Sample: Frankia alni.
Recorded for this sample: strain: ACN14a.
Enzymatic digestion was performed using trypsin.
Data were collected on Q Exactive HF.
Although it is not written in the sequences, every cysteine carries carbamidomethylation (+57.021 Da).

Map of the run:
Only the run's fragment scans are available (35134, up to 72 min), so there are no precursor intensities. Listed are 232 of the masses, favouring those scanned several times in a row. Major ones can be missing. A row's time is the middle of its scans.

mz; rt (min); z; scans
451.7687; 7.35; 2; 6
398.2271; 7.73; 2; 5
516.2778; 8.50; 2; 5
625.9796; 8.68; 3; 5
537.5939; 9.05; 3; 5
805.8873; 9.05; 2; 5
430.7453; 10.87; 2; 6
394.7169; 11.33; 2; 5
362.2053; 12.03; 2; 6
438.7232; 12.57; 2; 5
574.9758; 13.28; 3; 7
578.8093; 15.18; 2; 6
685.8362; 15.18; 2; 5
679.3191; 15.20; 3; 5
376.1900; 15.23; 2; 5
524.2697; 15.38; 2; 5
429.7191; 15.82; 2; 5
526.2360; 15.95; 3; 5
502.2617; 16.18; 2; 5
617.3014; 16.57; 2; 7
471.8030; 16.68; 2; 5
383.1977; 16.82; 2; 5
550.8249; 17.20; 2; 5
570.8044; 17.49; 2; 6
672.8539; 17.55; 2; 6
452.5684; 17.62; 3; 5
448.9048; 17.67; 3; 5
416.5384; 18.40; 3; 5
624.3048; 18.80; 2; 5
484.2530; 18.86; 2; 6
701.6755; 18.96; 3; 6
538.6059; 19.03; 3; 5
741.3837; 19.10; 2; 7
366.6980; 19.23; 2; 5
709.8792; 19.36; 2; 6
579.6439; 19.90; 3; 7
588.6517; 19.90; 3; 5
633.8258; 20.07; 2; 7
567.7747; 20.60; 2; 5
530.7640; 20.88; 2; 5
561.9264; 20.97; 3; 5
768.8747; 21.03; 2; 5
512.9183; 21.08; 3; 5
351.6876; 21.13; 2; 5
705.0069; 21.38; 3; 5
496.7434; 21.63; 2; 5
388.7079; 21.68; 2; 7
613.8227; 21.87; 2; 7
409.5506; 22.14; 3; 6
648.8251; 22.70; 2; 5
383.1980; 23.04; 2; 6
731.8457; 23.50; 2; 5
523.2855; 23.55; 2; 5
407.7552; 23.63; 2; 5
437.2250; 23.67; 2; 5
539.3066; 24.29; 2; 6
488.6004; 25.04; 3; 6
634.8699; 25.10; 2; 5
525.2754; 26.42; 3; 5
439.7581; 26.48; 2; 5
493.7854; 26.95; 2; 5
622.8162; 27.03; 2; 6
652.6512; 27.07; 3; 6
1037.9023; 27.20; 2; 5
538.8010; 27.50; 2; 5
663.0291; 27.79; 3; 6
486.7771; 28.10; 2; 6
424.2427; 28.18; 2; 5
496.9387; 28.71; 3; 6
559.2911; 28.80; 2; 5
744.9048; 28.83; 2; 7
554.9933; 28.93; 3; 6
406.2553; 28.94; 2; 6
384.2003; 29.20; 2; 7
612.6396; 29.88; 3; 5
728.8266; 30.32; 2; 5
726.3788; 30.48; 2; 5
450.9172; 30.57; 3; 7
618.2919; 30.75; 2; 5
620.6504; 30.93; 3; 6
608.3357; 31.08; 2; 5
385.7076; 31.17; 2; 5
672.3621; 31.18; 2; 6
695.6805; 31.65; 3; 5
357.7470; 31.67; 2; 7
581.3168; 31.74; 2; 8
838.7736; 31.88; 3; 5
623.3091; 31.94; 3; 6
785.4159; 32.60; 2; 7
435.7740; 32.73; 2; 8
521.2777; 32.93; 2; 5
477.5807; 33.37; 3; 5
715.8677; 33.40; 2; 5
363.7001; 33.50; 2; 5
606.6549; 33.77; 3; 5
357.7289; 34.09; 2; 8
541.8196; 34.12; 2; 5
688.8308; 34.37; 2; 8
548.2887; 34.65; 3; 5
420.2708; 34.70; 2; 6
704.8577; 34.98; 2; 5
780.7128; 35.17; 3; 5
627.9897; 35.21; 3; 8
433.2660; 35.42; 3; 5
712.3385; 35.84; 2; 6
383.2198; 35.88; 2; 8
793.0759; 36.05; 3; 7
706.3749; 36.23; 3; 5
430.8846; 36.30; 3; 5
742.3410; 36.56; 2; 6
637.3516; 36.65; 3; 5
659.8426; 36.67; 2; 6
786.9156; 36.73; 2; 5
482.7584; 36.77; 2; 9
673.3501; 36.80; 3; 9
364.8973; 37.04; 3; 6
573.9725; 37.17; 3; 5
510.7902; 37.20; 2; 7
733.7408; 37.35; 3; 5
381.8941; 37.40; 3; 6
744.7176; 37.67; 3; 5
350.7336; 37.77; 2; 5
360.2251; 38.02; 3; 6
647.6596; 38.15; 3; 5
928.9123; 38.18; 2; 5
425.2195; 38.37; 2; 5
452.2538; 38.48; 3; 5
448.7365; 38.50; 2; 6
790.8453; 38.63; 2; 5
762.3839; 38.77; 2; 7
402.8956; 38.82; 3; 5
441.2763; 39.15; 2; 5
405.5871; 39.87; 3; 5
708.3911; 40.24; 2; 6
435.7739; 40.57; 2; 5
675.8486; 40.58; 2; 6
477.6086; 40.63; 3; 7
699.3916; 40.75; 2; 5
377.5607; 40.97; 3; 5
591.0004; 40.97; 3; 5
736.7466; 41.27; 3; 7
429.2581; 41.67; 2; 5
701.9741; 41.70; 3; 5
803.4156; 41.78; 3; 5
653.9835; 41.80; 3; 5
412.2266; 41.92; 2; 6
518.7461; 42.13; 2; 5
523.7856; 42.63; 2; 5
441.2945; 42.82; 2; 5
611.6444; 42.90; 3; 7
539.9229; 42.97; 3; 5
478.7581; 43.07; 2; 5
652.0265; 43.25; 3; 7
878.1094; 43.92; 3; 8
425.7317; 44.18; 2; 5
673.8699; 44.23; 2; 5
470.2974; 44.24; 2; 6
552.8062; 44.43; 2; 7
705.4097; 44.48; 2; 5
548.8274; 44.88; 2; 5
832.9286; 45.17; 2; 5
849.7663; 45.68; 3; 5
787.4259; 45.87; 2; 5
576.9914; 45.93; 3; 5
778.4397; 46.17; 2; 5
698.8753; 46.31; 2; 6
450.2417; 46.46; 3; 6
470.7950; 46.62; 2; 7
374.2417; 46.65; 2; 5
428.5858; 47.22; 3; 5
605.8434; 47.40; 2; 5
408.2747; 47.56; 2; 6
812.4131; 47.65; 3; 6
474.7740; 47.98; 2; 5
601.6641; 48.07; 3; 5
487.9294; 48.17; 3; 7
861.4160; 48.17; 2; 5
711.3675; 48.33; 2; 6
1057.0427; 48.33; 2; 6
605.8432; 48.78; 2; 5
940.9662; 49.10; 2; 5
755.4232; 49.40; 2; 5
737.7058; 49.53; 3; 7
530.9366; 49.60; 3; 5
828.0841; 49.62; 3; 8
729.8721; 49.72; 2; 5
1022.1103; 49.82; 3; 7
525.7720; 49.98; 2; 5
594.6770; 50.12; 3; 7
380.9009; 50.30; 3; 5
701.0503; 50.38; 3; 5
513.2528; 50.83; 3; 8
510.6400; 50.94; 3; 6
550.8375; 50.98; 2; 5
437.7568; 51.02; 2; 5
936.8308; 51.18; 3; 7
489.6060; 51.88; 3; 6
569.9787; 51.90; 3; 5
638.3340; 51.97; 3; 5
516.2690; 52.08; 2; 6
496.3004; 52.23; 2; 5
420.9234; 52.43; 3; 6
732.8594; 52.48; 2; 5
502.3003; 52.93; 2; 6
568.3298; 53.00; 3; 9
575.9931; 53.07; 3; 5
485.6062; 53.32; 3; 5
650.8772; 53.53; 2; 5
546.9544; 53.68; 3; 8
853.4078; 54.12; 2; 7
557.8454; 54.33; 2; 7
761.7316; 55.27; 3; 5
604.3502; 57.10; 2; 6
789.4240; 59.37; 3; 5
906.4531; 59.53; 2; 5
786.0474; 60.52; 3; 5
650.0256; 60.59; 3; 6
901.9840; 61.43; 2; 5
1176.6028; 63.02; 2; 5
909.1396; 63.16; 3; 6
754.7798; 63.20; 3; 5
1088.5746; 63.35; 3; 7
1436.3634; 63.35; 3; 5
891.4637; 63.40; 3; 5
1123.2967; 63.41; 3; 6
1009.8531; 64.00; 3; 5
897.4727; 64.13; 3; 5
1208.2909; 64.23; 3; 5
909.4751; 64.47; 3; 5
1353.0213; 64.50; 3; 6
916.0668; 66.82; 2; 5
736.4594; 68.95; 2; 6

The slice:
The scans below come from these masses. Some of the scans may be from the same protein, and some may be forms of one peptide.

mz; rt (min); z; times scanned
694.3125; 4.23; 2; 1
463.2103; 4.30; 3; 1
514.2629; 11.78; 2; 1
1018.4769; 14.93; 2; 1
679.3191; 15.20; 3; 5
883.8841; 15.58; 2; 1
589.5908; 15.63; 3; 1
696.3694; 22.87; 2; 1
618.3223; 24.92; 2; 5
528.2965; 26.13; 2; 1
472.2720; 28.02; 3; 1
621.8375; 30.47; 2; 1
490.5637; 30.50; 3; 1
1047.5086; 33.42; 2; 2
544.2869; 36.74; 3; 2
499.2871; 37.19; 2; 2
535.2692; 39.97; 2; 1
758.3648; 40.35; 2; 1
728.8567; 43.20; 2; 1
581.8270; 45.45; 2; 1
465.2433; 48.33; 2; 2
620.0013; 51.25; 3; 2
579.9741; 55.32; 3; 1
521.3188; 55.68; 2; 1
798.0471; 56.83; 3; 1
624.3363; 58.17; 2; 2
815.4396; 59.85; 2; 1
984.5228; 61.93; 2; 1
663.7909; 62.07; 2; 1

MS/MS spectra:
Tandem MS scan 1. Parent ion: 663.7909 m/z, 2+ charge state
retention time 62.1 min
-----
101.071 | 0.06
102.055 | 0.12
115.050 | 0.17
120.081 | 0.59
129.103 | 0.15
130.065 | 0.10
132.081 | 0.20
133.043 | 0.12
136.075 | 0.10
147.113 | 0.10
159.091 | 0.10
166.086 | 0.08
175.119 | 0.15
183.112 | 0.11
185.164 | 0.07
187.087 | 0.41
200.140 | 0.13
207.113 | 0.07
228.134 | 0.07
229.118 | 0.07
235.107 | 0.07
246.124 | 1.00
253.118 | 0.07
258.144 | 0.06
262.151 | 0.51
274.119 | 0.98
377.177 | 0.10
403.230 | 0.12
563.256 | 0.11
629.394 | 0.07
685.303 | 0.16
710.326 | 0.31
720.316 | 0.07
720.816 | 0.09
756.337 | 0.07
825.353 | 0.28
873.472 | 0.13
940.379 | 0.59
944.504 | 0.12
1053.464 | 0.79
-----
Putative peptide: SWLDDFWDSR
Estimated probability: 99%
Protein: Carnitine O-acetyltransferase (FRAAL1805, Q0RPS4)
Fragment ions: {"imm F": 120.08, "imm W": 159.09, "y1": 175.12, "internal-LD": 229.12, "a2": 246.12, "y2": 262.15, "b2": 274.12, "y3": 377.18, "y4": 563.26, "y5": 710.33, "y6": 825.35, "y7": 940.38, "y8": 1053.46}

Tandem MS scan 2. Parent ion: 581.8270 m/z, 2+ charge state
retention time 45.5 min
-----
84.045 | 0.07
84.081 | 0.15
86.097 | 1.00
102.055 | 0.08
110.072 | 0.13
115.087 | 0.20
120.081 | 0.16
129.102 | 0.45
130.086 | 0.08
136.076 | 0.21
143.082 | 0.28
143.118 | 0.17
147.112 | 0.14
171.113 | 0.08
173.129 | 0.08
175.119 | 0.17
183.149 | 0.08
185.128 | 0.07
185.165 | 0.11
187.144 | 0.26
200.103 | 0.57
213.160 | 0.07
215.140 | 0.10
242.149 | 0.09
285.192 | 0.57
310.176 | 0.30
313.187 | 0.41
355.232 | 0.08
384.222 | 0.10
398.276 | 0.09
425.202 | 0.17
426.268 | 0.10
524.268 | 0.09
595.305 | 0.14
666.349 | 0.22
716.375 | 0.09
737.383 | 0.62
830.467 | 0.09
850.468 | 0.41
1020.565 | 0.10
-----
Putative peptide: AAGLIAAAVDYK
Estimated probability: 99%
Protein: Carnitine O-acetyltransferase (FRAAL1805, Q0RPS4)
Fragment ions: {"imm K-NH3": 84.08, "imm L/I": 86.10, "a2": 115.09, "y1-H2O": 129.10, "y1-NH3": 130.09, "imm Y": 136.08, "b2": 143.08, "internal-GL-CO": 143.12, "y1": 147.11, "internal-GL": 171.11, "internal-IA": 185.13, "b3": 200.10, "internal-AGL": 242.15, "a4": 285.19, "y2": 310.18, "b4": 313.19, "internal-AGLI": 355.23, "a5": 398.28, "y3": 425.20, "b5": 426.27, "y4": 524.27, "y5": 595.31, "y6": 666.35, "y7": 737.38, "y8": 850.47, "y10": 1020.57}

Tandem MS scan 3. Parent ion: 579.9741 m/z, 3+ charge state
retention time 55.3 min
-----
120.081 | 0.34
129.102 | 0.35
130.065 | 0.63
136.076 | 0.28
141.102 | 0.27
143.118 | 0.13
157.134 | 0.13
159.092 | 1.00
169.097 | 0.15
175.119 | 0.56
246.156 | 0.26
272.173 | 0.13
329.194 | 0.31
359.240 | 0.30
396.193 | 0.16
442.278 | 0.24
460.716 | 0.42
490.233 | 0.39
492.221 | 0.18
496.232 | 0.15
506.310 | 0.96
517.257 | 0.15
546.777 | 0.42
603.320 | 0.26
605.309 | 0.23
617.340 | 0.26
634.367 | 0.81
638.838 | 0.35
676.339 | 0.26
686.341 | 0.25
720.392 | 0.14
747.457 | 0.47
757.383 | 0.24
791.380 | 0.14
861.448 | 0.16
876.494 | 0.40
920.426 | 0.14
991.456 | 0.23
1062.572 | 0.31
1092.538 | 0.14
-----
Putative peptide: APEQHLWELQFIAR
Estimated probability: 99%
Protein: Carnitine O-acetyltransferase (FRAAL1805, Q0RPS4)
Fragment ions: {"imm F": 120.08, "a2": 141.10, "imm W": 159.09, "b2": 169.10, "y1": 175.12, "y2": 246.16, "y3": 359.24, "internal-PEQH": 492.22, "b8++": 496.23, "y4": 506.31, "y5-NH3": 617.34, "y5": 634.37, "b6": 676.34, "y6": 747.46, "internal-PEQHLW": 791.38, "y7": 876.49, "b8": 991.46, "y8": 1062.57}

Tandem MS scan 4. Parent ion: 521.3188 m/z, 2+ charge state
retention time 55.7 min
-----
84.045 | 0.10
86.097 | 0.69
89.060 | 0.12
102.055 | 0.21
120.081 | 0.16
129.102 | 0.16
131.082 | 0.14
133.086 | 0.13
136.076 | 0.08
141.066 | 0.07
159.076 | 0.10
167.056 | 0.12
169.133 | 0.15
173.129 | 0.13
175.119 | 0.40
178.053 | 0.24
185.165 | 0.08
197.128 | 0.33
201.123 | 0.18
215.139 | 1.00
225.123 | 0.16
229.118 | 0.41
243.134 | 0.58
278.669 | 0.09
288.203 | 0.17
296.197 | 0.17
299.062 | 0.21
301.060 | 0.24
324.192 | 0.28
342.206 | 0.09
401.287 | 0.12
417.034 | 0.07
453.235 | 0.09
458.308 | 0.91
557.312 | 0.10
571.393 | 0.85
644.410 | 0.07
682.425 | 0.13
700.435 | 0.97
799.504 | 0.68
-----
Putative peptide: ELVELGLIR
Estimated probability: 99%
Protein: Adrenodoxin reductase (FRAAL2849, Q0RLW0)
Fragment ions: {"imm E-H2O": 84.05, "imm L/I": 86.10, "a1": 102.06, "y1": 175.12, "internal-VE-CO": 201.12, "a2": 215.14, "b2-H2O": 225.12, "internal-VE": 229.12, "b2": 243.13, "y2": 288.20, "b3-H2O": 324.19, "b3": 342.21, "y3": 401.29, "b4-H2O": 453.24, "y4": 458.31, "y5": 571.39, "y6-H2O": 682.43, "y6": 700.44, "y7": 799.50}

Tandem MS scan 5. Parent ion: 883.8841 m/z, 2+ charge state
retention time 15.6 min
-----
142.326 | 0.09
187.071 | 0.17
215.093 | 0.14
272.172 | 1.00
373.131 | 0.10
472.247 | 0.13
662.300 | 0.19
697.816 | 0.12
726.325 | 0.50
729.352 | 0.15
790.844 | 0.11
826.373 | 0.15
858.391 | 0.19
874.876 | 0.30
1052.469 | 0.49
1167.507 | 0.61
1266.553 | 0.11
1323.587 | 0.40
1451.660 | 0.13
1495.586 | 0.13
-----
Putative peptide: DAEGAGVDGHEQEAEPR
Estimated probability: 99%
Protein: Inorganic pyrophosphatase (ppa, Q0RBH9)
Fragment ions: {"b2": 187.07, "y2": 272.17, "b4": 373.13, "y4": 472.25, "y12++": 662.30, "y13++": 697.82, "y14++": 726.33, "y6": 729.35, "y15++": 790.84, "y16++": 826.37, "y7": 858.39, "p-H2O++": 874.88, "y9": 1052.47, "y10": 1167.51, "y11": 1266.55, "y12": 1323.59, "y14": 1451.66, "b15": 1495.59}

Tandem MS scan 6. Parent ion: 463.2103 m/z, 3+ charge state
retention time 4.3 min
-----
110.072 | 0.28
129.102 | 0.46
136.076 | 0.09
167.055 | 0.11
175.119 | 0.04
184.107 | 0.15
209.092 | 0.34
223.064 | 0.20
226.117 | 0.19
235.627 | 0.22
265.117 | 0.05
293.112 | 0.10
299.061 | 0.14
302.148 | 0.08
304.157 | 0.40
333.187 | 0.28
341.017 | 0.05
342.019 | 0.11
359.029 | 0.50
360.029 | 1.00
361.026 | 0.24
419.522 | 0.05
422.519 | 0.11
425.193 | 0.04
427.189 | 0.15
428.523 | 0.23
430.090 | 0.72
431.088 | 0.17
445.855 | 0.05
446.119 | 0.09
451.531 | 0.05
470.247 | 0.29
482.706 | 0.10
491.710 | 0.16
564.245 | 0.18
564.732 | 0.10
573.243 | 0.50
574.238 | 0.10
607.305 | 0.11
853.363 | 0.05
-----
Putative peptide: NKYEMDHHTGR
Estimated probability: 99%
Protein: Inorganic pyrophosphatase (ppa, Q0RBH9)
Fragment ions: {"imm H": 110.07, "imm Y": 136.08, "y1": 175.12, "b2-NH3": 226.12, "y4++": 235.63, "y5++": 304.16, "y3": 333.19, "y10+++": 425.19, "y7++": 427.19, "y4": 470.25, "y8-H2O++": 482.71, "y8++": 491.71, "y9-NH3++": 564.73, "y9++": 573.24, "y5": 607.31, "y7": 853.36}

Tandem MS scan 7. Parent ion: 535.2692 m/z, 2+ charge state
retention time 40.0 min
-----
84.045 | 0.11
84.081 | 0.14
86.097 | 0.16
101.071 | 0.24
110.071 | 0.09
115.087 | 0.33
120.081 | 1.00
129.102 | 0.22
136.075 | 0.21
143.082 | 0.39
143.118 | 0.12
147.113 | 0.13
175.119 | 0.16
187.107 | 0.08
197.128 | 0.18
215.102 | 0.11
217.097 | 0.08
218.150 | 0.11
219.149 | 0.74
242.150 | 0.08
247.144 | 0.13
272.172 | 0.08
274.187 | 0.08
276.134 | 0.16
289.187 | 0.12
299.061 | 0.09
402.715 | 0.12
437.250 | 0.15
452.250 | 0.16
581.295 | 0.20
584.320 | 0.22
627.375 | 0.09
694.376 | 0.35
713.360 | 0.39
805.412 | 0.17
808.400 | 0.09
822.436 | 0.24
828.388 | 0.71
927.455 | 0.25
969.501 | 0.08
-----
Putative peptide: AAVDEFYVR
Estimated probability: 99%
Protein: Group 1 truncated hemoglobin (glbN, Q0RMX2)
Fragment ions: {"imm E-H2O": 84.05, "a2": 115.09, "imm F": 120.08, "imm Y": 136.08, "b2": 143.08, "y1": 175.12, "internal-VD-CO": 187.11, "internal-VD": 215.10, "b3": 242.15, "y2": 274.19, "y3": 437.25, "y4": 584.32, "y5": 713.36, "y6": 828.39, "y7": 927.46}
Likely also present: VFQIEYAAK, charge 2, m/z 534.79; its peaks: y1 147.11, y2 218.15, b2 247.14, y3 289.19, y4 452.25, y5 581.30, y6 694.38, y7 822.44, y8 969.50

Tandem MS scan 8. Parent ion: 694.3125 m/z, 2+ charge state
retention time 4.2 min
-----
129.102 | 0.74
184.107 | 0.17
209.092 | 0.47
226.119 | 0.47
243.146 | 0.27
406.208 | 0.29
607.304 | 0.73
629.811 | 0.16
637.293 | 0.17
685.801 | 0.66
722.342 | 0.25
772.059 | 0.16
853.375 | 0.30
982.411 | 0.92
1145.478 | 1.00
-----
Putative peptide: NKYEMDHHTGR
Estimated probability: 99%
Protein: Inorganic pyrophosphatase (ppa, Q0RBH9)
Fragment ions: {"b2-NH3": 226.12, "b2": 243.15, "b3": 406.21, "y5": 607.30, "y10++": 637.29, "p-NH3++": 685.80, "y6": 722.34, "y7": 853.38, "y8": 982.41, "y9": 1145.48}

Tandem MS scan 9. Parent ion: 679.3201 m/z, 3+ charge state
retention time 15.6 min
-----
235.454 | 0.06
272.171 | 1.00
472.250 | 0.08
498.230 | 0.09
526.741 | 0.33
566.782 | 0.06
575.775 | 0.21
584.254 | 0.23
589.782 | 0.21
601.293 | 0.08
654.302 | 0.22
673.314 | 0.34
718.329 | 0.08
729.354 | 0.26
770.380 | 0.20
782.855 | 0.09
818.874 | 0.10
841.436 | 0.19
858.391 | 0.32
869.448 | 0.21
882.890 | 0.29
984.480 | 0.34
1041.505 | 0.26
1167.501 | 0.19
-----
Relative to scan 5, the neutral mass is about 269.18 Da heavier. Shared peaks include scan 5's y2, y4, y6, y7 and y10.
Putative peptide: LRDAEGAGVDGHEQEAEPR
Estimated probability: 99%
Protein: Inorganic pyrophosphatase (ppa, Q0RBH9)
Fragment ions: {"y2": 272.17, "y4": 472.25, "y8++": 498.23, "y9++": 526.74, "y10++": 584.25, "b12++": 589.78, "y5": 601.29, "b13++": 654.30, "p-H2O+++": 673.31, "b14++": 718.33, "y6": 729.35, "b8": 770.38, "b15++": 782.86, "y7": 858.39, "b9": 869.45, "b17++": 882.89, "b10": 984.48, "b11": 1041.51, "y10": 1167.50}

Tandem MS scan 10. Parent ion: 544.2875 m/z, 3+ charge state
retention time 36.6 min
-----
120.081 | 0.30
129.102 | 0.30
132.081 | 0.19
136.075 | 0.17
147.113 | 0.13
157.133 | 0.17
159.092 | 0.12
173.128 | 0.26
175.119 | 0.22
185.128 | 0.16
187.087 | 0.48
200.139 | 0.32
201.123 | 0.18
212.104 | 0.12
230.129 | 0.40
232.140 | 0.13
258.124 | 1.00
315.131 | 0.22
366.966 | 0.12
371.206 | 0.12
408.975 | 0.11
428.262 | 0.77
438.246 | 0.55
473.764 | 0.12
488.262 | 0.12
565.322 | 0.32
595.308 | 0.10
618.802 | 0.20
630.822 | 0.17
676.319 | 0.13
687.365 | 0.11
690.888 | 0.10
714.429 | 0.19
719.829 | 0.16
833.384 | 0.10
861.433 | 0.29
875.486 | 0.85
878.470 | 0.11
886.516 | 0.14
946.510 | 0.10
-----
Putative peptide: AWLAENAPNVHPVGR
Estimated probability: 99%
Protein: Adrenodoxin reductase (FRAAL2849, Q0RLW0)
Fragment ions: {"internal-LA-CO": 157.13, "imm W": 159.09, "y1": 175.12, "internal-LA": 185.13, "internal-PN": 212.10, "a2": 230.13, "y2": 232.14, "b2": 258.12, "internal-AEN": 315.13, "b3": 371.21, "y4": 428.26, "y8++": 438.25, "y9++": 473.76, "y5": 565.32, "y11++": 595.31, "y12++": 630.82, "y13++": 687.37, "y8": 875.49, "y9": 946.51}

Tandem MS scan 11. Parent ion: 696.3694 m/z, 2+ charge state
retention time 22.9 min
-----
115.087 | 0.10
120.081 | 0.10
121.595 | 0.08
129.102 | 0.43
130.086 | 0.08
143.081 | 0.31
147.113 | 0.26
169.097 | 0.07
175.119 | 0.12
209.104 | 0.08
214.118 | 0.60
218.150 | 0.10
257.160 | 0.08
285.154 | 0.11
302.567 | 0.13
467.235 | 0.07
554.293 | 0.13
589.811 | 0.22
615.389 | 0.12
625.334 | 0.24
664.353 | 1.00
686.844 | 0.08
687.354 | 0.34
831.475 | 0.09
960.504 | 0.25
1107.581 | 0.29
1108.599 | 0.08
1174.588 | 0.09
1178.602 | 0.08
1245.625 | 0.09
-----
Putative peptide: AAAAFETDRQLAK
Estimated probability: 99%
Protein: Zinc metalloendopeptidase (FRAAL4107, Q0RIC1)
Fragment ions: {"a2": 115.09, "imm F": 120.08, "y1-H2O": 129.10, "y1-NH3": 130.09, "b2": 143.08, "y1": 147.11, "b3": 214.12, "y2": 218.15, "a4": 257.16, "b4": 285.15, "y9++": 554.29, "y10++": 589.81, "y5": 615.39, "y11++": 625.33, "p-H2O++": 687.35, "y7": 831.48, "y8": 960.50, "y9": 1107.58, "b11": 1174.59, "y10": 1178.60, "b12": 1245.63}

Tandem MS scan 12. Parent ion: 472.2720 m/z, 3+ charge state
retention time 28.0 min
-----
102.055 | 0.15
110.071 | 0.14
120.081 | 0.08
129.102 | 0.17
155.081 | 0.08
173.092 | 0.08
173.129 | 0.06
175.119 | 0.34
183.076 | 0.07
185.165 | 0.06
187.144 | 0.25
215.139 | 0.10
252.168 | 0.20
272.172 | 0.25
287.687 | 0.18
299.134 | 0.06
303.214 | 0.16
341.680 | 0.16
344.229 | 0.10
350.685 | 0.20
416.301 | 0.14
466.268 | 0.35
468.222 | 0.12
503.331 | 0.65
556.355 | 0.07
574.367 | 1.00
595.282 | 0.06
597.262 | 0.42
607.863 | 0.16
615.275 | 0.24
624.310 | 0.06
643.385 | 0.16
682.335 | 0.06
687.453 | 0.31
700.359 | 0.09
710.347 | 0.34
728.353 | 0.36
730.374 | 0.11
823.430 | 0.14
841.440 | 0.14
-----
Putative peptide: EAEREILASIKR
Estimated probability: 99%
Protein: Inorganic pyrophosphatase (ppa, Q0RBH9)
Fragment ions: {"a1": 102.06, "a2": 173.09, "y1": 175.12, "b2-H2O": 183.08, "y4++": 252.17, "y5++": 287.69, "b5-H2O++": 299.13, "y2": 303.21, "y6++": 344.23, "y3": 416.30, "p-H2O+++": 466.27, "b4-H2O": 468.22, "y4": 503.33, "y5-H2O": 556.36, "y5": 574.37, "b5-H2O": 597.26, "y10++": 607.86, "b5": 615.28, "y11++": 643.39, "y6": 687.45, "a6": 700.36, "b6-H2O": 710.35, "b6": 728.35, "b7-H2O": 823.43, "b7": 841.44}

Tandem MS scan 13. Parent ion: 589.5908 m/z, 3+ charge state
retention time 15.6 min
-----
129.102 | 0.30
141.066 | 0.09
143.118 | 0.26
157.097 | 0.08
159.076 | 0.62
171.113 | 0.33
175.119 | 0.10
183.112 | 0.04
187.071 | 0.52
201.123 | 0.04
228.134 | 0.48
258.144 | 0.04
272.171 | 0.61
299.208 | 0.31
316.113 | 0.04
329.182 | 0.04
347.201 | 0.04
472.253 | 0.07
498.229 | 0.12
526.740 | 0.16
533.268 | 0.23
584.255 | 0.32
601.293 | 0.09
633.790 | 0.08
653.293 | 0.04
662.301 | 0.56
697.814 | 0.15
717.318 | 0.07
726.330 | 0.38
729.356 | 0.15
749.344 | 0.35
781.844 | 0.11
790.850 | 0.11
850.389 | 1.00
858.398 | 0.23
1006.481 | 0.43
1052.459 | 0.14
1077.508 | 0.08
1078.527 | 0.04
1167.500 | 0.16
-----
Same neutral mass as scan 5, in a different charge state and at about the same time. Recurring here: that scan's y4, y6, y7, y10, y12++, y13++, y14++ and y15++.
Putative peptide: DAEGAGVDGHEQEAEPR
Estimated probability: 99%
Protein: Inorganic pyrophosphatase (ppa, Q0RBH9)
Fragment ions: {"internal-GV-CO": 129.10, "internal-GV": 157.10, "a2": 159.08, "y1": 175.12, "b2": 187.07, "internal-AGV": 228.13, "y2": 272.17, "b3": 316.11, "y4": 472.25, "y8++": 498.23, "y9++": 526.74, "y10++": 584.26, "y5": 601.29, "y11++": 633.79, "y12-H2O++": 653.29, "y12++": 662.30, "y13++": 697.81, "y14-H2O++": 717.32, "y14++": 726.33, "y6": 729.36, "y15-H2O++": 781.84, "y15++": 790.85, "y7": 858.40, "y10": 1167.50}

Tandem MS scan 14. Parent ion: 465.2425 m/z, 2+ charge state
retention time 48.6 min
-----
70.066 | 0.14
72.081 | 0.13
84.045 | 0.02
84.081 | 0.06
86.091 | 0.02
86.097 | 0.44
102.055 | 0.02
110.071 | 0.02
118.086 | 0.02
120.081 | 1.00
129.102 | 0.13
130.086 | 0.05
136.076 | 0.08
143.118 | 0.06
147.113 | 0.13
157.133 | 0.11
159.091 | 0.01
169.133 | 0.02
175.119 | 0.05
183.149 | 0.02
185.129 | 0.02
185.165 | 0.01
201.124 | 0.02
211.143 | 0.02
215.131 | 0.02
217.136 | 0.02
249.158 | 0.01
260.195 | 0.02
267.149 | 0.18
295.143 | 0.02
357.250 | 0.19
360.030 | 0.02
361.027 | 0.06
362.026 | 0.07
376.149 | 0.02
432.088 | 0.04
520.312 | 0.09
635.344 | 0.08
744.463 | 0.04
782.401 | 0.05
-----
Putative peptide: FFDYPLK
Estimated probability: 99%
Protein: Adrenodoxin reductase (FRAAL2849, Q0RLW0)
Fragment ions: {"imm P": 70.07, "imm K-NH3": 84.08, "imm L/I": 86.10, "imm F": 120.08, "y1-H2O": 129.10, "y1-NH3": 130.09, "imm Y": 136.08, "y1": 147.11, "internal-PL-CO": 183.15, "internal-PL": 211.14, "y2": 260.20, "a2": 267.15, "b2": 295.14, "y3": 357.25, "internal-DYP": 376.15, "y4": 520.31, "y5": 635.34, "y6": 782.40}

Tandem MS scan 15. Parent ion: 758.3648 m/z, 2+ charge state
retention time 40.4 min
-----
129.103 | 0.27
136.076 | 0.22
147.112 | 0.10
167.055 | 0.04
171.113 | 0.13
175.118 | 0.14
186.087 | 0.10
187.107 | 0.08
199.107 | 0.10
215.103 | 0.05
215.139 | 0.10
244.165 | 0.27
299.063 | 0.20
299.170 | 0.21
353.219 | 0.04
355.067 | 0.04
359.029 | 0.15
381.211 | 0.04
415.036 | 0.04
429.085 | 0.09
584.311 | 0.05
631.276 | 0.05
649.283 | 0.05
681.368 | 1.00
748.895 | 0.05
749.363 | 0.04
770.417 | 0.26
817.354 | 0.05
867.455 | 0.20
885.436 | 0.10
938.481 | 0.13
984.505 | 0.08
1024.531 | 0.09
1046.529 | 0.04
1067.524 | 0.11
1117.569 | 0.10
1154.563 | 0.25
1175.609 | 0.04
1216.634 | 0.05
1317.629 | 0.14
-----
Putative peptide: TPYSEAWPGPSPAR
Estimated probability: 99%
Protein: Carnitine O-acetyltransferase (FRAAL1805, Q0RPS4)
Fragment ions: {"imm Y": 136.08, "a2": 171.11, "y1": 175.12, "b2": 199.11, "y6": 584.31, "b6-H2O": 631.28, "b6": 649.28, "y7": 681.37, "p-H2O++": 749.36, "b7-H2O": 817.35, "y8": 867.46, "y9": 938.48, "y10": 1067.52, "y11": 1154.56, "y12": 1317.63}

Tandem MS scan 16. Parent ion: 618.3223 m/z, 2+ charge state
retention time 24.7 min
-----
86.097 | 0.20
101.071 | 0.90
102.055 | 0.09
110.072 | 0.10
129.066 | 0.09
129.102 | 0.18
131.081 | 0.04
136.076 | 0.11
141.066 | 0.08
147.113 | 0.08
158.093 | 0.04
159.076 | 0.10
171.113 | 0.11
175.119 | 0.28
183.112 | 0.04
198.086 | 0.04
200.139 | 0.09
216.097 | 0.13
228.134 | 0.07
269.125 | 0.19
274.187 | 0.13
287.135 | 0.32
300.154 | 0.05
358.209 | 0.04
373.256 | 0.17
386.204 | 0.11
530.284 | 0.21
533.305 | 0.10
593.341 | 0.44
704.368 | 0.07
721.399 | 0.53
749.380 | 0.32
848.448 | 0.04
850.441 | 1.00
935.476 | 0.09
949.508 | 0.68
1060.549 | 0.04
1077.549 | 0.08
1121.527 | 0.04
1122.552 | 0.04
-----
Putative peptide: ASQVEQGYVVR
Estimated probability: 99%
Protein: Adrenodoxin reductase (FRAAL2849, Q0RLW0)
Fragment ions: {"imm Q": 101.07, "imm E": 102.06, "a2": 131.08, "imm Y": 136.08, "b2-H2O": 141.07, "y1-NH3": 158.09, "b2": 159.08, "y1": 175.12, "internal-SQ-H2O": 198.09, "internal-QV-CO": 200.14, "internal-SQ": 216.10, "internal-QV": 228.13, "b3-H2O": 269.13, "y2": 274.19, "b3": 287.14, "a4": 358.21, "y3": 373.26, "b4": 386.20, "y9-H2O++": 530.28, "y5": 593.34, "y6-NH3": 704.37, "y6": 721.40, "y7": 850.44, "y8": 949.51, "y9-NH3": 1060.55}
Likely also present: LGESVSEGTVTR, charge 2, m/z 617.82; its peaks: b2 171.11, b3 300.15, y5 533.31, y7 749.38, y8 848.45, y9 935.48

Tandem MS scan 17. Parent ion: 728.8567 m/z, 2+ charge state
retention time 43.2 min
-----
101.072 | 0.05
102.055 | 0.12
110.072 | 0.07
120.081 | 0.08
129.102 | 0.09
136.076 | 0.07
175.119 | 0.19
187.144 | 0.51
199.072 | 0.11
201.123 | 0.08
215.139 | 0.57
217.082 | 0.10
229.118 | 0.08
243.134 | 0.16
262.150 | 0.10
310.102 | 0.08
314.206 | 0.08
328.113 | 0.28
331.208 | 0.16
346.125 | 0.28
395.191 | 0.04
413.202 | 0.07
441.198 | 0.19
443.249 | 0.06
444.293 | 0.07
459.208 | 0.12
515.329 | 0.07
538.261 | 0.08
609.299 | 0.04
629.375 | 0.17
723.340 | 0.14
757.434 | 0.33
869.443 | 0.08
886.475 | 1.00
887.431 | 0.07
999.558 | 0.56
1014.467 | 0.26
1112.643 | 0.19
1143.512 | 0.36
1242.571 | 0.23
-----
Putative peptide: TLVEQYNAFESR
Estimated probability: 99%
Protein: Zinc metalloendopeptidase (FRAAL4107, Q0RIC1)
Fragment ions: {"imm Q": 101.07, "imm E": 102.06, "imm F": 120.08, "imm Y": 136.08, "y1": 175.12, "a2": 187.14, "b2": 215.14, "y2": 262.15, "b3": 314.21, "b4": 443.25, "y4": 538.26, "y5": 609.30, "y6": 723.34, "y8": 1014.47, "y9": 1143.51, "y10": 1242.57}

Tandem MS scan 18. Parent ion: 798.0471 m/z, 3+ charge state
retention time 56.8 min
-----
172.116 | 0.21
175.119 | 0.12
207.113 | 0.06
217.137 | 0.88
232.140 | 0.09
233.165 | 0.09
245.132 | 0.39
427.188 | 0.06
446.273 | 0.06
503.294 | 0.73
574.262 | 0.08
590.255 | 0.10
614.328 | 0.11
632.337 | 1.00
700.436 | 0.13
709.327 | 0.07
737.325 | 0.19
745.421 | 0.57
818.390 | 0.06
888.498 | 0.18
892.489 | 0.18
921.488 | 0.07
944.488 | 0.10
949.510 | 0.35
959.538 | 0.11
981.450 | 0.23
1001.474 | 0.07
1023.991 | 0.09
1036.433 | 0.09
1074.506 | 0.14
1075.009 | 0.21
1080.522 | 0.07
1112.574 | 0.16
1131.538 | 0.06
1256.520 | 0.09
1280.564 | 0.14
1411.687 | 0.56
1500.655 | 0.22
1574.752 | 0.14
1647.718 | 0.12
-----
Putative peptide: MLFTSTHYPSDYGFIEGTLGR
Estimated probability: 99%
Protein: Inorganic pyrophosphatase (ppa, Q0RBH9)
Fragment ions: {"y1": 175.12, "a2": 217.14, "y2": 232.14, "b2": 245.13, "y4": 446.27, "y5": 503.29, "b10-H2O++": 574.26, "y6-H2O": 614.33, "y6": 632.34, "y7": 745.42, "b7": 818.39, "y8": 892.49, "y9": 949.51, "b8": 981.45, "y19++": 1074.51, "y19++ isotope": 1075.01, "y10": 1112.57, "b11": 1280.56, "y13": 1411.69, "b13": 1500.66, "y14": 1574.75, "b14": 1647.72}

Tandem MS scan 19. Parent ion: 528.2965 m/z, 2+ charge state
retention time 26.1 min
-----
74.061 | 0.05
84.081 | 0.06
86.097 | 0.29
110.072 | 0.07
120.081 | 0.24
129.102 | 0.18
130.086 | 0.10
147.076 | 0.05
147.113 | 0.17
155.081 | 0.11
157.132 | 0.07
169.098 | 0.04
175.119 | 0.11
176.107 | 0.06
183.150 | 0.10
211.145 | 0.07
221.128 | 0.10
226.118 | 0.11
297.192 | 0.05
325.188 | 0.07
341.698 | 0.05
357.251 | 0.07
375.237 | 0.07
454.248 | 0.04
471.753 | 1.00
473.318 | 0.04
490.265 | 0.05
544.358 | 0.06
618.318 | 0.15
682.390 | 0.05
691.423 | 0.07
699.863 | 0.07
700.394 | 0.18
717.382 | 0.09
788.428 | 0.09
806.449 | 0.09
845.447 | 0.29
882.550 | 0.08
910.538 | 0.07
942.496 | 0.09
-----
Putative peptide: IPGAVQDTVR
Estimated probability: 99%
Protein: Carnitine O-acetyltransferase (FRAAL1805, Q0RPS4)
Fragment ions: {"imm T": 74.06, "imm L/I": 86.10, "internal-PG": 155.08, "y1": 175.12, "a2": 183.15, "b2": 211.15, "internal-PGA": 226.12, "internal-PGAV": 325.19, "y3": 375.24, "y9++": 471.75, "y4": 490.27, "y5": 618.32, "y6": 717.38, "y7": 788.43, "y8": 845.45, "y9": 942.50}

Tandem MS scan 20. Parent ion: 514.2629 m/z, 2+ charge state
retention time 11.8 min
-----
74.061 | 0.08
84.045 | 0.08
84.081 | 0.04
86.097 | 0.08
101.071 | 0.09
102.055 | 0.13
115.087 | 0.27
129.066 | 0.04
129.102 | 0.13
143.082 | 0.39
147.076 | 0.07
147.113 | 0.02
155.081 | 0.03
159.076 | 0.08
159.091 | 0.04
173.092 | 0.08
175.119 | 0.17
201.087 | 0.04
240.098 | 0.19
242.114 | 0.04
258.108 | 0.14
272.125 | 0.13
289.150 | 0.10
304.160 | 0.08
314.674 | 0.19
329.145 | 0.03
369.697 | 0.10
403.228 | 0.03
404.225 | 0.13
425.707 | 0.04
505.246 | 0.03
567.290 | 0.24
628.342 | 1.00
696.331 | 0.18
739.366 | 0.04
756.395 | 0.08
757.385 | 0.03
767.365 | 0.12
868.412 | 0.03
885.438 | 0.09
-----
Putative peptide: AAEQPQVER
Estimated probability: 99%
Protein: Carnitine O-acetyltransferase (FRAAL1805, Q0RPS4)
Fragment ions: {"imm E-H2O": 84.05, "imm Q": 101.07, "imm E": 102.06, "a2": 115.09, "b2": 143.08, "internal-AE-CO": 173.09, "y1": 175.12, "internal-AE": 201.09, "internal-EQ-H2O": 240.10, "internal-EQ": 258.11, "b3": 272.13, "y2": 304.16, "y5++": 314.67, "internal-AEQ": 329.15, "y6-H2O++": 369.70, "y3": 403.23, "y5": 628.34, "y6-NH3": 739.37, "y6": 756.40, "y7-NH3": 868.41, "y7": 885.44}

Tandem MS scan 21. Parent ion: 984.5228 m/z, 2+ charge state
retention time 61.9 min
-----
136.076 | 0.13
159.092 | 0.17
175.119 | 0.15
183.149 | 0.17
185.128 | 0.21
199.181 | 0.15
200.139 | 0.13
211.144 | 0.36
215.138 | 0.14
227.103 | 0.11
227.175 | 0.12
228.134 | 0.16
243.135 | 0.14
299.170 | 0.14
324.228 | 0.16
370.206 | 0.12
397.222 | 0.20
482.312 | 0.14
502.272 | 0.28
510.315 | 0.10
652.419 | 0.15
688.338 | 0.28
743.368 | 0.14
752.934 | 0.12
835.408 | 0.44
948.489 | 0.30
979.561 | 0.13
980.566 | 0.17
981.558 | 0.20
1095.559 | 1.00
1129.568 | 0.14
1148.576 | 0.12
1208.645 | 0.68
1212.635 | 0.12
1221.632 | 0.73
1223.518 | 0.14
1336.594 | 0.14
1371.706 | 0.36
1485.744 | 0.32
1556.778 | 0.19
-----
Putative peptide: IALNANYIFLFADNAAAR
Estimated probability: 99%
Protein: Carnitine O-acetyltransferase (FRAAL1805, Q0RPS4)
Fragment ions: {"imm Y": 136.08, "y1": 175.12, "b2": 185.13, "internal-LN-CO": 200.14, "internal-LN": 228.13, "internal-ALN": 299.17, "internal-ALNA": 370.21, "y5": 502.27, "y7": 688.34, "y13++": 743.37, "y8": 835.41, "y9": 948.49, "y10": 1095.56, "y11": 1208.65, "y12": 1371.71, "y13": 1485.74, "y14": 1556.78}

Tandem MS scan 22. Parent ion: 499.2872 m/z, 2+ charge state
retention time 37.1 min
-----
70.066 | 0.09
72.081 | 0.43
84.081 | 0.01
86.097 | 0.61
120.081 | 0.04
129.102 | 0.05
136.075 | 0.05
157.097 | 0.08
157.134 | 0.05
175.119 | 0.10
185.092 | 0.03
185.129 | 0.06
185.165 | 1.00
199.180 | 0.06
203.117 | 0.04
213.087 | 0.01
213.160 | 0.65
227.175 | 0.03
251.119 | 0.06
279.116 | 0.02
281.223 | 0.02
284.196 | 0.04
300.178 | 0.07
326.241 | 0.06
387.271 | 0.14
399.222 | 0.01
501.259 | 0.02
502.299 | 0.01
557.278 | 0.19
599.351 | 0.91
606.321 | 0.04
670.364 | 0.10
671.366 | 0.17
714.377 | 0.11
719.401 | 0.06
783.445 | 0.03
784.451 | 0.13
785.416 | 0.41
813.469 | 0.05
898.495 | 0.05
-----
Putative peptide: VLADPDLVR
Estimated probability: 99%
Protein: Group 1 truncated hemoglobin (glbN, Q0RMX2)
Fragment ions: {"imm P": 70.07, "imm V": 72.08, "imm L/I": 86.10, "internal-LA-CO": 157.13, "y1": 175.12, "internal-DP-CO": 185.09, "internal-LA": 185.13, "a2": 185.17, "internal-DP": 213.09, "b2": 213.16, "b3": 284.20, "y5++": 300.18, "y3": 387.27, "b4": 399.22, "y4": 502.30, "y5": 599.35, "y6": 714.38, "y7": 785.42, "y8": 898.50}

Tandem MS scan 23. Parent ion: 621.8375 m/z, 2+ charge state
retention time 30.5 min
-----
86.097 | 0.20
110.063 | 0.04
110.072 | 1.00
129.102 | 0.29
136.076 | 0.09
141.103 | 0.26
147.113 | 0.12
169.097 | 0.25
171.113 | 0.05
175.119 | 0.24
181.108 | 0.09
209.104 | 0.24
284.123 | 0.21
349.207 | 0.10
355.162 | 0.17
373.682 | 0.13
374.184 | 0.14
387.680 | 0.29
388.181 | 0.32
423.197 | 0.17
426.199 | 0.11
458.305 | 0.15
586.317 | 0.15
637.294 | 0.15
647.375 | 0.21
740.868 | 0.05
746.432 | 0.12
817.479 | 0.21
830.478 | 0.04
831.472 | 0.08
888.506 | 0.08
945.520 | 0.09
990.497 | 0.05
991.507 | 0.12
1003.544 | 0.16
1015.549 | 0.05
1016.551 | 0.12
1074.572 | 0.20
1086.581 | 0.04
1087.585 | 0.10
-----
Putative peptide: APADAAVGQLTTK
Estimated probability: 99%
Protein: Carnitine O-acetyltransferase (FRAAL1805, Q0RPS4)
Fragment ions: {"imm L/I": 86.10, "y1-H2O": 129.10, "a2": 141.10, "y1": 147.11, "b2": 169.10, "internal-PAD": 284.12, "y3": 349.21, "b4": 355.16, "b5": 426.20, "y12++": 586.32, "y6": 647.38, "y7": 746.43, "y8": 817.48, "y9": 888.51, "y10": 1003.54, "y11": 1074.57}

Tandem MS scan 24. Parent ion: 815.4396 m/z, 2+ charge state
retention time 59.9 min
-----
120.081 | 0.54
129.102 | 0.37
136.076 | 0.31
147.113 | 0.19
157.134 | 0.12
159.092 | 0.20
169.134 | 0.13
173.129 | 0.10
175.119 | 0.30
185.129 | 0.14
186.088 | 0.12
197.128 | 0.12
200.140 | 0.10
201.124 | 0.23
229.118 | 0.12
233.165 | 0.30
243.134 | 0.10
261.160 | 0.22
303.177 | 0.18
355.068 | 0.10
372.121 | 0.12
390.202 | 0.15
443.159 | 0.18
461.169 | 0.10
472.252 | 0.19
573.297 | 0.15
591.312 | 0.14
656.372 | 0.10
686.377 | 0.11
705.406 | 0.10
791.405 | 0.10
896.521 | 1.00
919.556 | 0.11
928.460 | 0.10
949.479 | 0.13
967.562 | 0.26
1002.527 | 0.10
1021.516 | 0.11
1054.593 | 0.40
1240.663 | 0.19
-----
Putative peptide: FLEWSAPLLTPAER
Estimated probability: 99%
Protein: Carnitine O-acetyltransferase (FRAAL1805, Q0RPS4)
Fragment ions: {"imm F": 120.08, "imm W": 159.09, "y1": 175.12, "a2": 233.17, "internal-LE": 243.13, "b2": 261.16, "b3": 390.20, "y4": 472.25, "y5": 573.30, "y6": 686.38, "y8": 896.52, "y9": 967.56, "y10": 1054.59, "y11": 1240.66}

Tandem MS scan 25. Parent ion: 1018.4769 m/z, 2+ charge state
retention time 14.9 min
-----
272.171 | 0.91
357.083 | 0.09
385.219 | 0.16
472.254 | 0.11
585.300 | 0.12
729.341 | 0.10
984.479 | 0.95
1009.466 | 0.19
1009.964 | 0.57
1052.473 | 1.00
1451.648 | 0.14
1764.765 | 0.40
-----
Same neutral mass as scan 9, at another charge. The peaks in common include scan 9's b10, y2, y4 and y6.
Putative peptide: LRDAEGAGVDGHEQEAEPR
Estimated probability: 90%
Protein: Inorganic pyrophosphatase (ppa, Q0RBH9)
Fragment ions: {"y2": 272.17, "b3": 385.22, "y4": 472.25, "b5": 585.30, "y6": 729.34, "b10": 984.48, "p-H2O++": 1009.47, "p-NH3++": 1009.96, "y9": 1052.47, "y14": 1451.65, "b17": 1764.77}

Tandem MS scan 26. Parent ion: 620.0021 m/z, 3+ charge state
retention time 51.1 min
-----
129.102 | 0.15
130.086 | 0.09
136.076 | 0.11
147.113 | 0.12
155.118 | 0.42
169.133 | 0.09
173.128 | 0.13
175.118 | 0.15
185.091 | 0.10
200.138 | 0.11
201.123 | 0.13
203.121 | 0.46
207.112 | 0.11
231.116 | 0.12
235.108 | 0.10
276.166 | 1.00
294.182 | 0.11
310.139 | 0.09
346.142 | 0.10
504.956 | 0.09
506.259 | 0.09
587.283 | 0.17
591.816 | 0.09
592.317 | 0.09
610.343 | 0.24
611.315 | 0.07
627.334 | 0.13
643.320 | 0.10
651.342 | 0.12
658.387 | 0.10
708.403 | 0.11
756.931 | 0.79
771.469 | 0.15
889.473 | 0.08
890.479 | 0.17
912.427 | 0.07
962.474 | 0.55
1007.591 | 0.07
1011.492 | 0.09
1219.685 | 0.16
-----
Putative peptide: VMDPPVPDHVLAAANALK
Estimated probability: 99%
Protein: Adrenodoxin reductase (FRAAL2849, Q0RLW0)
Fragment ions: {"y1-H2O": 129.10, "y1-NH3": 130.09, "y1": 147.11, "a2": 203.12, "b2": 231.12, "y6++": 294.18, "internal-DPP": 310.14, "b3": 346.14, "y15+++": 504.96, "internal-PPVPD": 506.26, "y12++": 610.34, "internal-PPVPDH": 643.32, "y7": 658.39, "y14++": 708.40, "y15++": 756.93, "y8": 771.47, "y10": 1007.59, "y12": 1219.69}

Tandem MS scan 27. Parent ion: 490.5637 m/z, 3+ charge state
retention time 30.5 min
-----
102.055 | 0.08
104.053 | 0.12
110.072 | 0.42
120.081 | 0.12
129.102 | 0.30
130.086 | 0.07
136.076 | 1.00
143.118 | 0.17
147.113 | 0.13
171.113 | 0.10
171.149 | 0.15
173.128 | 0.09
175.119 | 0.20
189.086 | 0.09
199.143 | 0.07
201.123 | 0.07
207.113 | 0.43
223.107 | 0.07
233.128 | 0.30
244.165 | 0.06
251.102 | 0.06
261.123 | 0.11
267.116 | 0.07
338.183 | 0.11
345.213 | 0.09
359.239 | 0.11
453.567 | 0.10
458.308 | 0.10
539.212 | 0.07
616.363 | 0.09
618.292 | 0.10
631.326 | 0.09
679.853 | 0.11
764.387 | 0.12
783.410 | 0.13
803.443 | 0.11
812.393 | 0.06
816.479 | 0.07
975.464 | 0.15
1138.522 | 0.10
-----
Putative peptide: AYPYYDMQYKK
Estimated probability: 99%
Protein: Adrenodoxin reductase (FRAAL2849, Q0RLW0)
Fragment ions: {"imm M": 104.05, "y1-H2O": 129.10, "y1-NH3": 130.09, "imm Y": 136.08, "y1": 147.11, "a2": 207.11, "internal-PYYD": 539.21, "y9++": 618.29, "y6": 812.39, "y7": 975.46, "y8": 1138.52}

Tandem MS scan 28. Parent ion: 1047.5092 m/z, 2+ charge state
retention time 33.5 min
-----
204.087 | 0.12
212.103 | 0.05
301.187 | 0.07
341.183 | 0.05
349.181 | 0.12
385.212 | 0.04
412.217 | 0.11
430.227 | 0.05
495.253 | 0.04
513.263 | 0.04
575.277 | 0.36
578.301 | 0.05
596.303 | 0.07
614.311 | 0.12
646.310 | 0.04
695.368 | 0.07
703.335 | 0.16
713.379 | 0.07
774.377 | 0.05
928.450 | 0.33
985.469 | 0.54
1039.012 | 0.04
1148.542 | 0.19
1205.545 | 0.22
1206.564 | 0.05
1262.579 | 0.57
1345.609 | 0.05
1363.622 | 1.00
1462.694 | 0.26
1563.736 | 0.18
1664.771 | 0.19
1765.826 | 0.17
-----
Putative peptide: ATGVTTTVTGGYGPGAGAPESSR
Estimated probability: 99%
Protein: Adrenodoxin reductase (FRAAL2849, Q0RLW0)
Fragment ions: {"b3-H2O": 212.10, "y3": 349.18, "b5-H2O": 412.22, "b5": 430.23, "b6-H2O": 513.26, "y5": 575.28, "b7-H2O": 614.31, "y6": 646.31, "y7": 703.34, "b8-H2O": 713.38, "y8": 774.38, "y10": 928.45, "y11": 985.47, "p-NH3++": 1039.01, "y12": 1148.54, "y13": 1205.55, "y14": 1262.58, "y15-H2O": 1345.61, "y15": 1363.62, "y16": 1462.69, "y17": 1563.74, "y18": 1664.77, "y19": 1765.83}

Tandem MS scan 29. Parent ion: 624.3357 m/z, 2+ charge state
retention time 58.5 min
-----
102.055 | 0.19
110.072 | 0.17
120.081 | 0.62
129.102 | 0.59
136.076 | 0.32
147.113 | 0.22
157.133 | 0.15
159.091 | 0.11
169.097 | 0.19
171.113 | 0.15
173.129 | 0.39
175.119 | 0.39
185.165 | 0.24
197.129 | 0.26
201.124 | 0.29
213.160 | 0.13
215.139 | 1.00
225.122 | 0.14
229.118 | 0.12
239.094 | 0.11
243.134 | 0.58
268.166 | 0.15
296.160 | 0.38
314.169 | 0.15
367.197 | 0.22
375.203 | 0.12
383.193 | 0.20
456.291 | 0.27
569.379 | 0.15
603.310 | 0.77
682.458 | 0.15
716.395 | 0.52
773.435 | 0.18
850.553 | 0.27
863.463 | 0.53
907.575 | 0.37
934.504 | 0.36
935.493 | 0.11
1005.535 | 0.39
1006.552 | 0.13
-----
Putative peptide: ELAAFLGELER
Estimated probability: 99%
Protein: Zinc metalloendopeptidase (FRAAL4107, Q0RIC1)
Fragment ions: {"a1": 102.06, "imm F": 120.08, "internal-LG": 171.11, "y1": 175.12, "a2": 215.14, "b2-H2O": 225.12, "b2": 243.13, "b3-H2O": 296.16, "b3": 314.17, "b4-H2O": 367.20, "y5": 603.31, "y6": 716.40, "y7": 863.46, "y8": 934.50, "y9": 1005.54}

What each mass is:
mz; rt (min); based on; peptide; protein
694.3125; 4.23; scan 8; NKYEMDHHTGR; ppa
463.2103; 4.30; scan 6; NKYEMDHHTGR; ppa
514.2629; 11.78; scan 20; AAEQPQVER; Carnitine O-acetyltransferase (Q0RPS4)
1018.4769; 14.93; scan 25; LRDAEGAGVDGHEQEAEPR; ppa
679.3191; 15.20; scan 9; LRDAEGAGVDGHEQEAEPR; ppa
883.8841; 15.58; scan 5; DAEGAGVDGHEQEAEPR; ppa
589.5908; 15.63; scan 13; DAEGAGVDGHEQEAEPR; ppa
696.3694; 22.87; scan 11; AAAAFETDRQLAK; Zinc metalloendopeptidase (Q0RIC1)
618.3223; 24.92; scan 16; ASQVEQGYVVR; Adrenodoxin reductase (Q0RLW0)
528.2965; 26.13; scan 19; IPGAVQDTVR; Carnitine O-acetyltransferase (Q0RPS4)
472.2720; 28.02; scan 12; EAEREILASIKR; ppa
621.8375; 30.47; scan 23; APADAAVGQLTTK; Carnitine O-acetyltransferase (Q0RPS4)
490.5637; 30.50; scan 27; AYPYYDMQYKK; Adrenodoxin reductase (Q0RLW0)
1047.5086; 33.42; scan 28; ATGVTTTVTGGYGPGAGAPESSR; Adrenodoxin reductase (Q0RLW0)
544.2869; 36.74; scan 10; AWLAENAPNVHPVGR; Adrenodoxin reductase (Q0RLW0)
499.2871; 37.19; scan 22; VLADPDLVR; glbN
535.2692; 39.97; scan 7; AAVDEFYVR; glbN
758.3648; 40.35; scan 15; TPYSEAWPGPSPAR; Carnitine O-acetyltransferase (Q0RPS4)
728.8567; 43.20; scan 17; TLVEQYNAFESR; Zinc metalloendopeptidase (Q0RIC1)
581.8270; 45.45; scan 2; AAGLIAAAVDYK; Carnitine O-acetyltransferase (Q0RPS4)
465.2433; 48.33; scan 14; FFDYPLK; Adrenodoxin reductase (Q0RLW0)
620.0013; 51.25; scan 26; VMDPPVPDHVLAAANALK; Adrenodoxin reductase (Q0RLW0)
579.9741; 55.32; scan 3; APEQHLWELQFIAR; Carnitine O-acetyltransferase (Q0RPS4)
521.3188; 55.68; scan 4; ELVELGLIR; Adrenodoxin reductase (Q0RLW0)
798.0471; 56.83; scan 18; MLFTSTHYPSDYGFIEGTLGR; ppa
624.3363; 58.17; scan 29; ELAAFLGELER; Zinc metalloendopeptidase (Q0RIC1)
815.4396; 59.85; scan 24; FLEWSAPLLTPAER; Carnitine O-acetyltransferase (Q0RPS4)
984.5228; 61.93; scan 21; IALNANYIFLFADNAAAR; Carnitine O-acetyltransferase (Q0RPS4)
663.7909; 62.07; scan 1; SWLDDFWDSR; Carnitine O-acetyltransferase (Q0RPS4)

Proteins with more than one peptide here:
- Scans 1, 2, 3, 15, 19, 20, 21, 23 and 24: 9 peptides of Carnitine O-acetyltransferase (FRAAL1805, Q0RPS4). These scans cover residues 35-48, 83-92, 100-138, 170-193, 236-248 and 502-515 of its 616 residues.
- Scans 4, 10, 14, 16, 26, 27 and 28: 7 peptides of Adrenodoxin reductase (FRAAL2849, Q0RLW0). These scans cover residues 95-101, 246-268, 294-311, 390-409, 413-423 and 430-444 of its 496 residues.
- Scans 5, 6, 8, 9, 12, 13, 18 and 25: 5 peptides of Inorganic pyrophosphatase (ppa, Q0RBH9). These scans cover residues 24-34, 40-60 and 154-184 of its 186 residues.
- Scans 7 and 22: 2 peptides of Group 1 truncated hemoglobin (glbN, Q0RMX2). These scans cover residues 15-32 of its 118 residues.
- Scans 11, 17 and 29: 3 peptides of Zinc metalloendopeptidase (FRAAL4107, Q0RIC1). These scans cover residues 137-147, 444-456 and 552-563 of its 674 residues.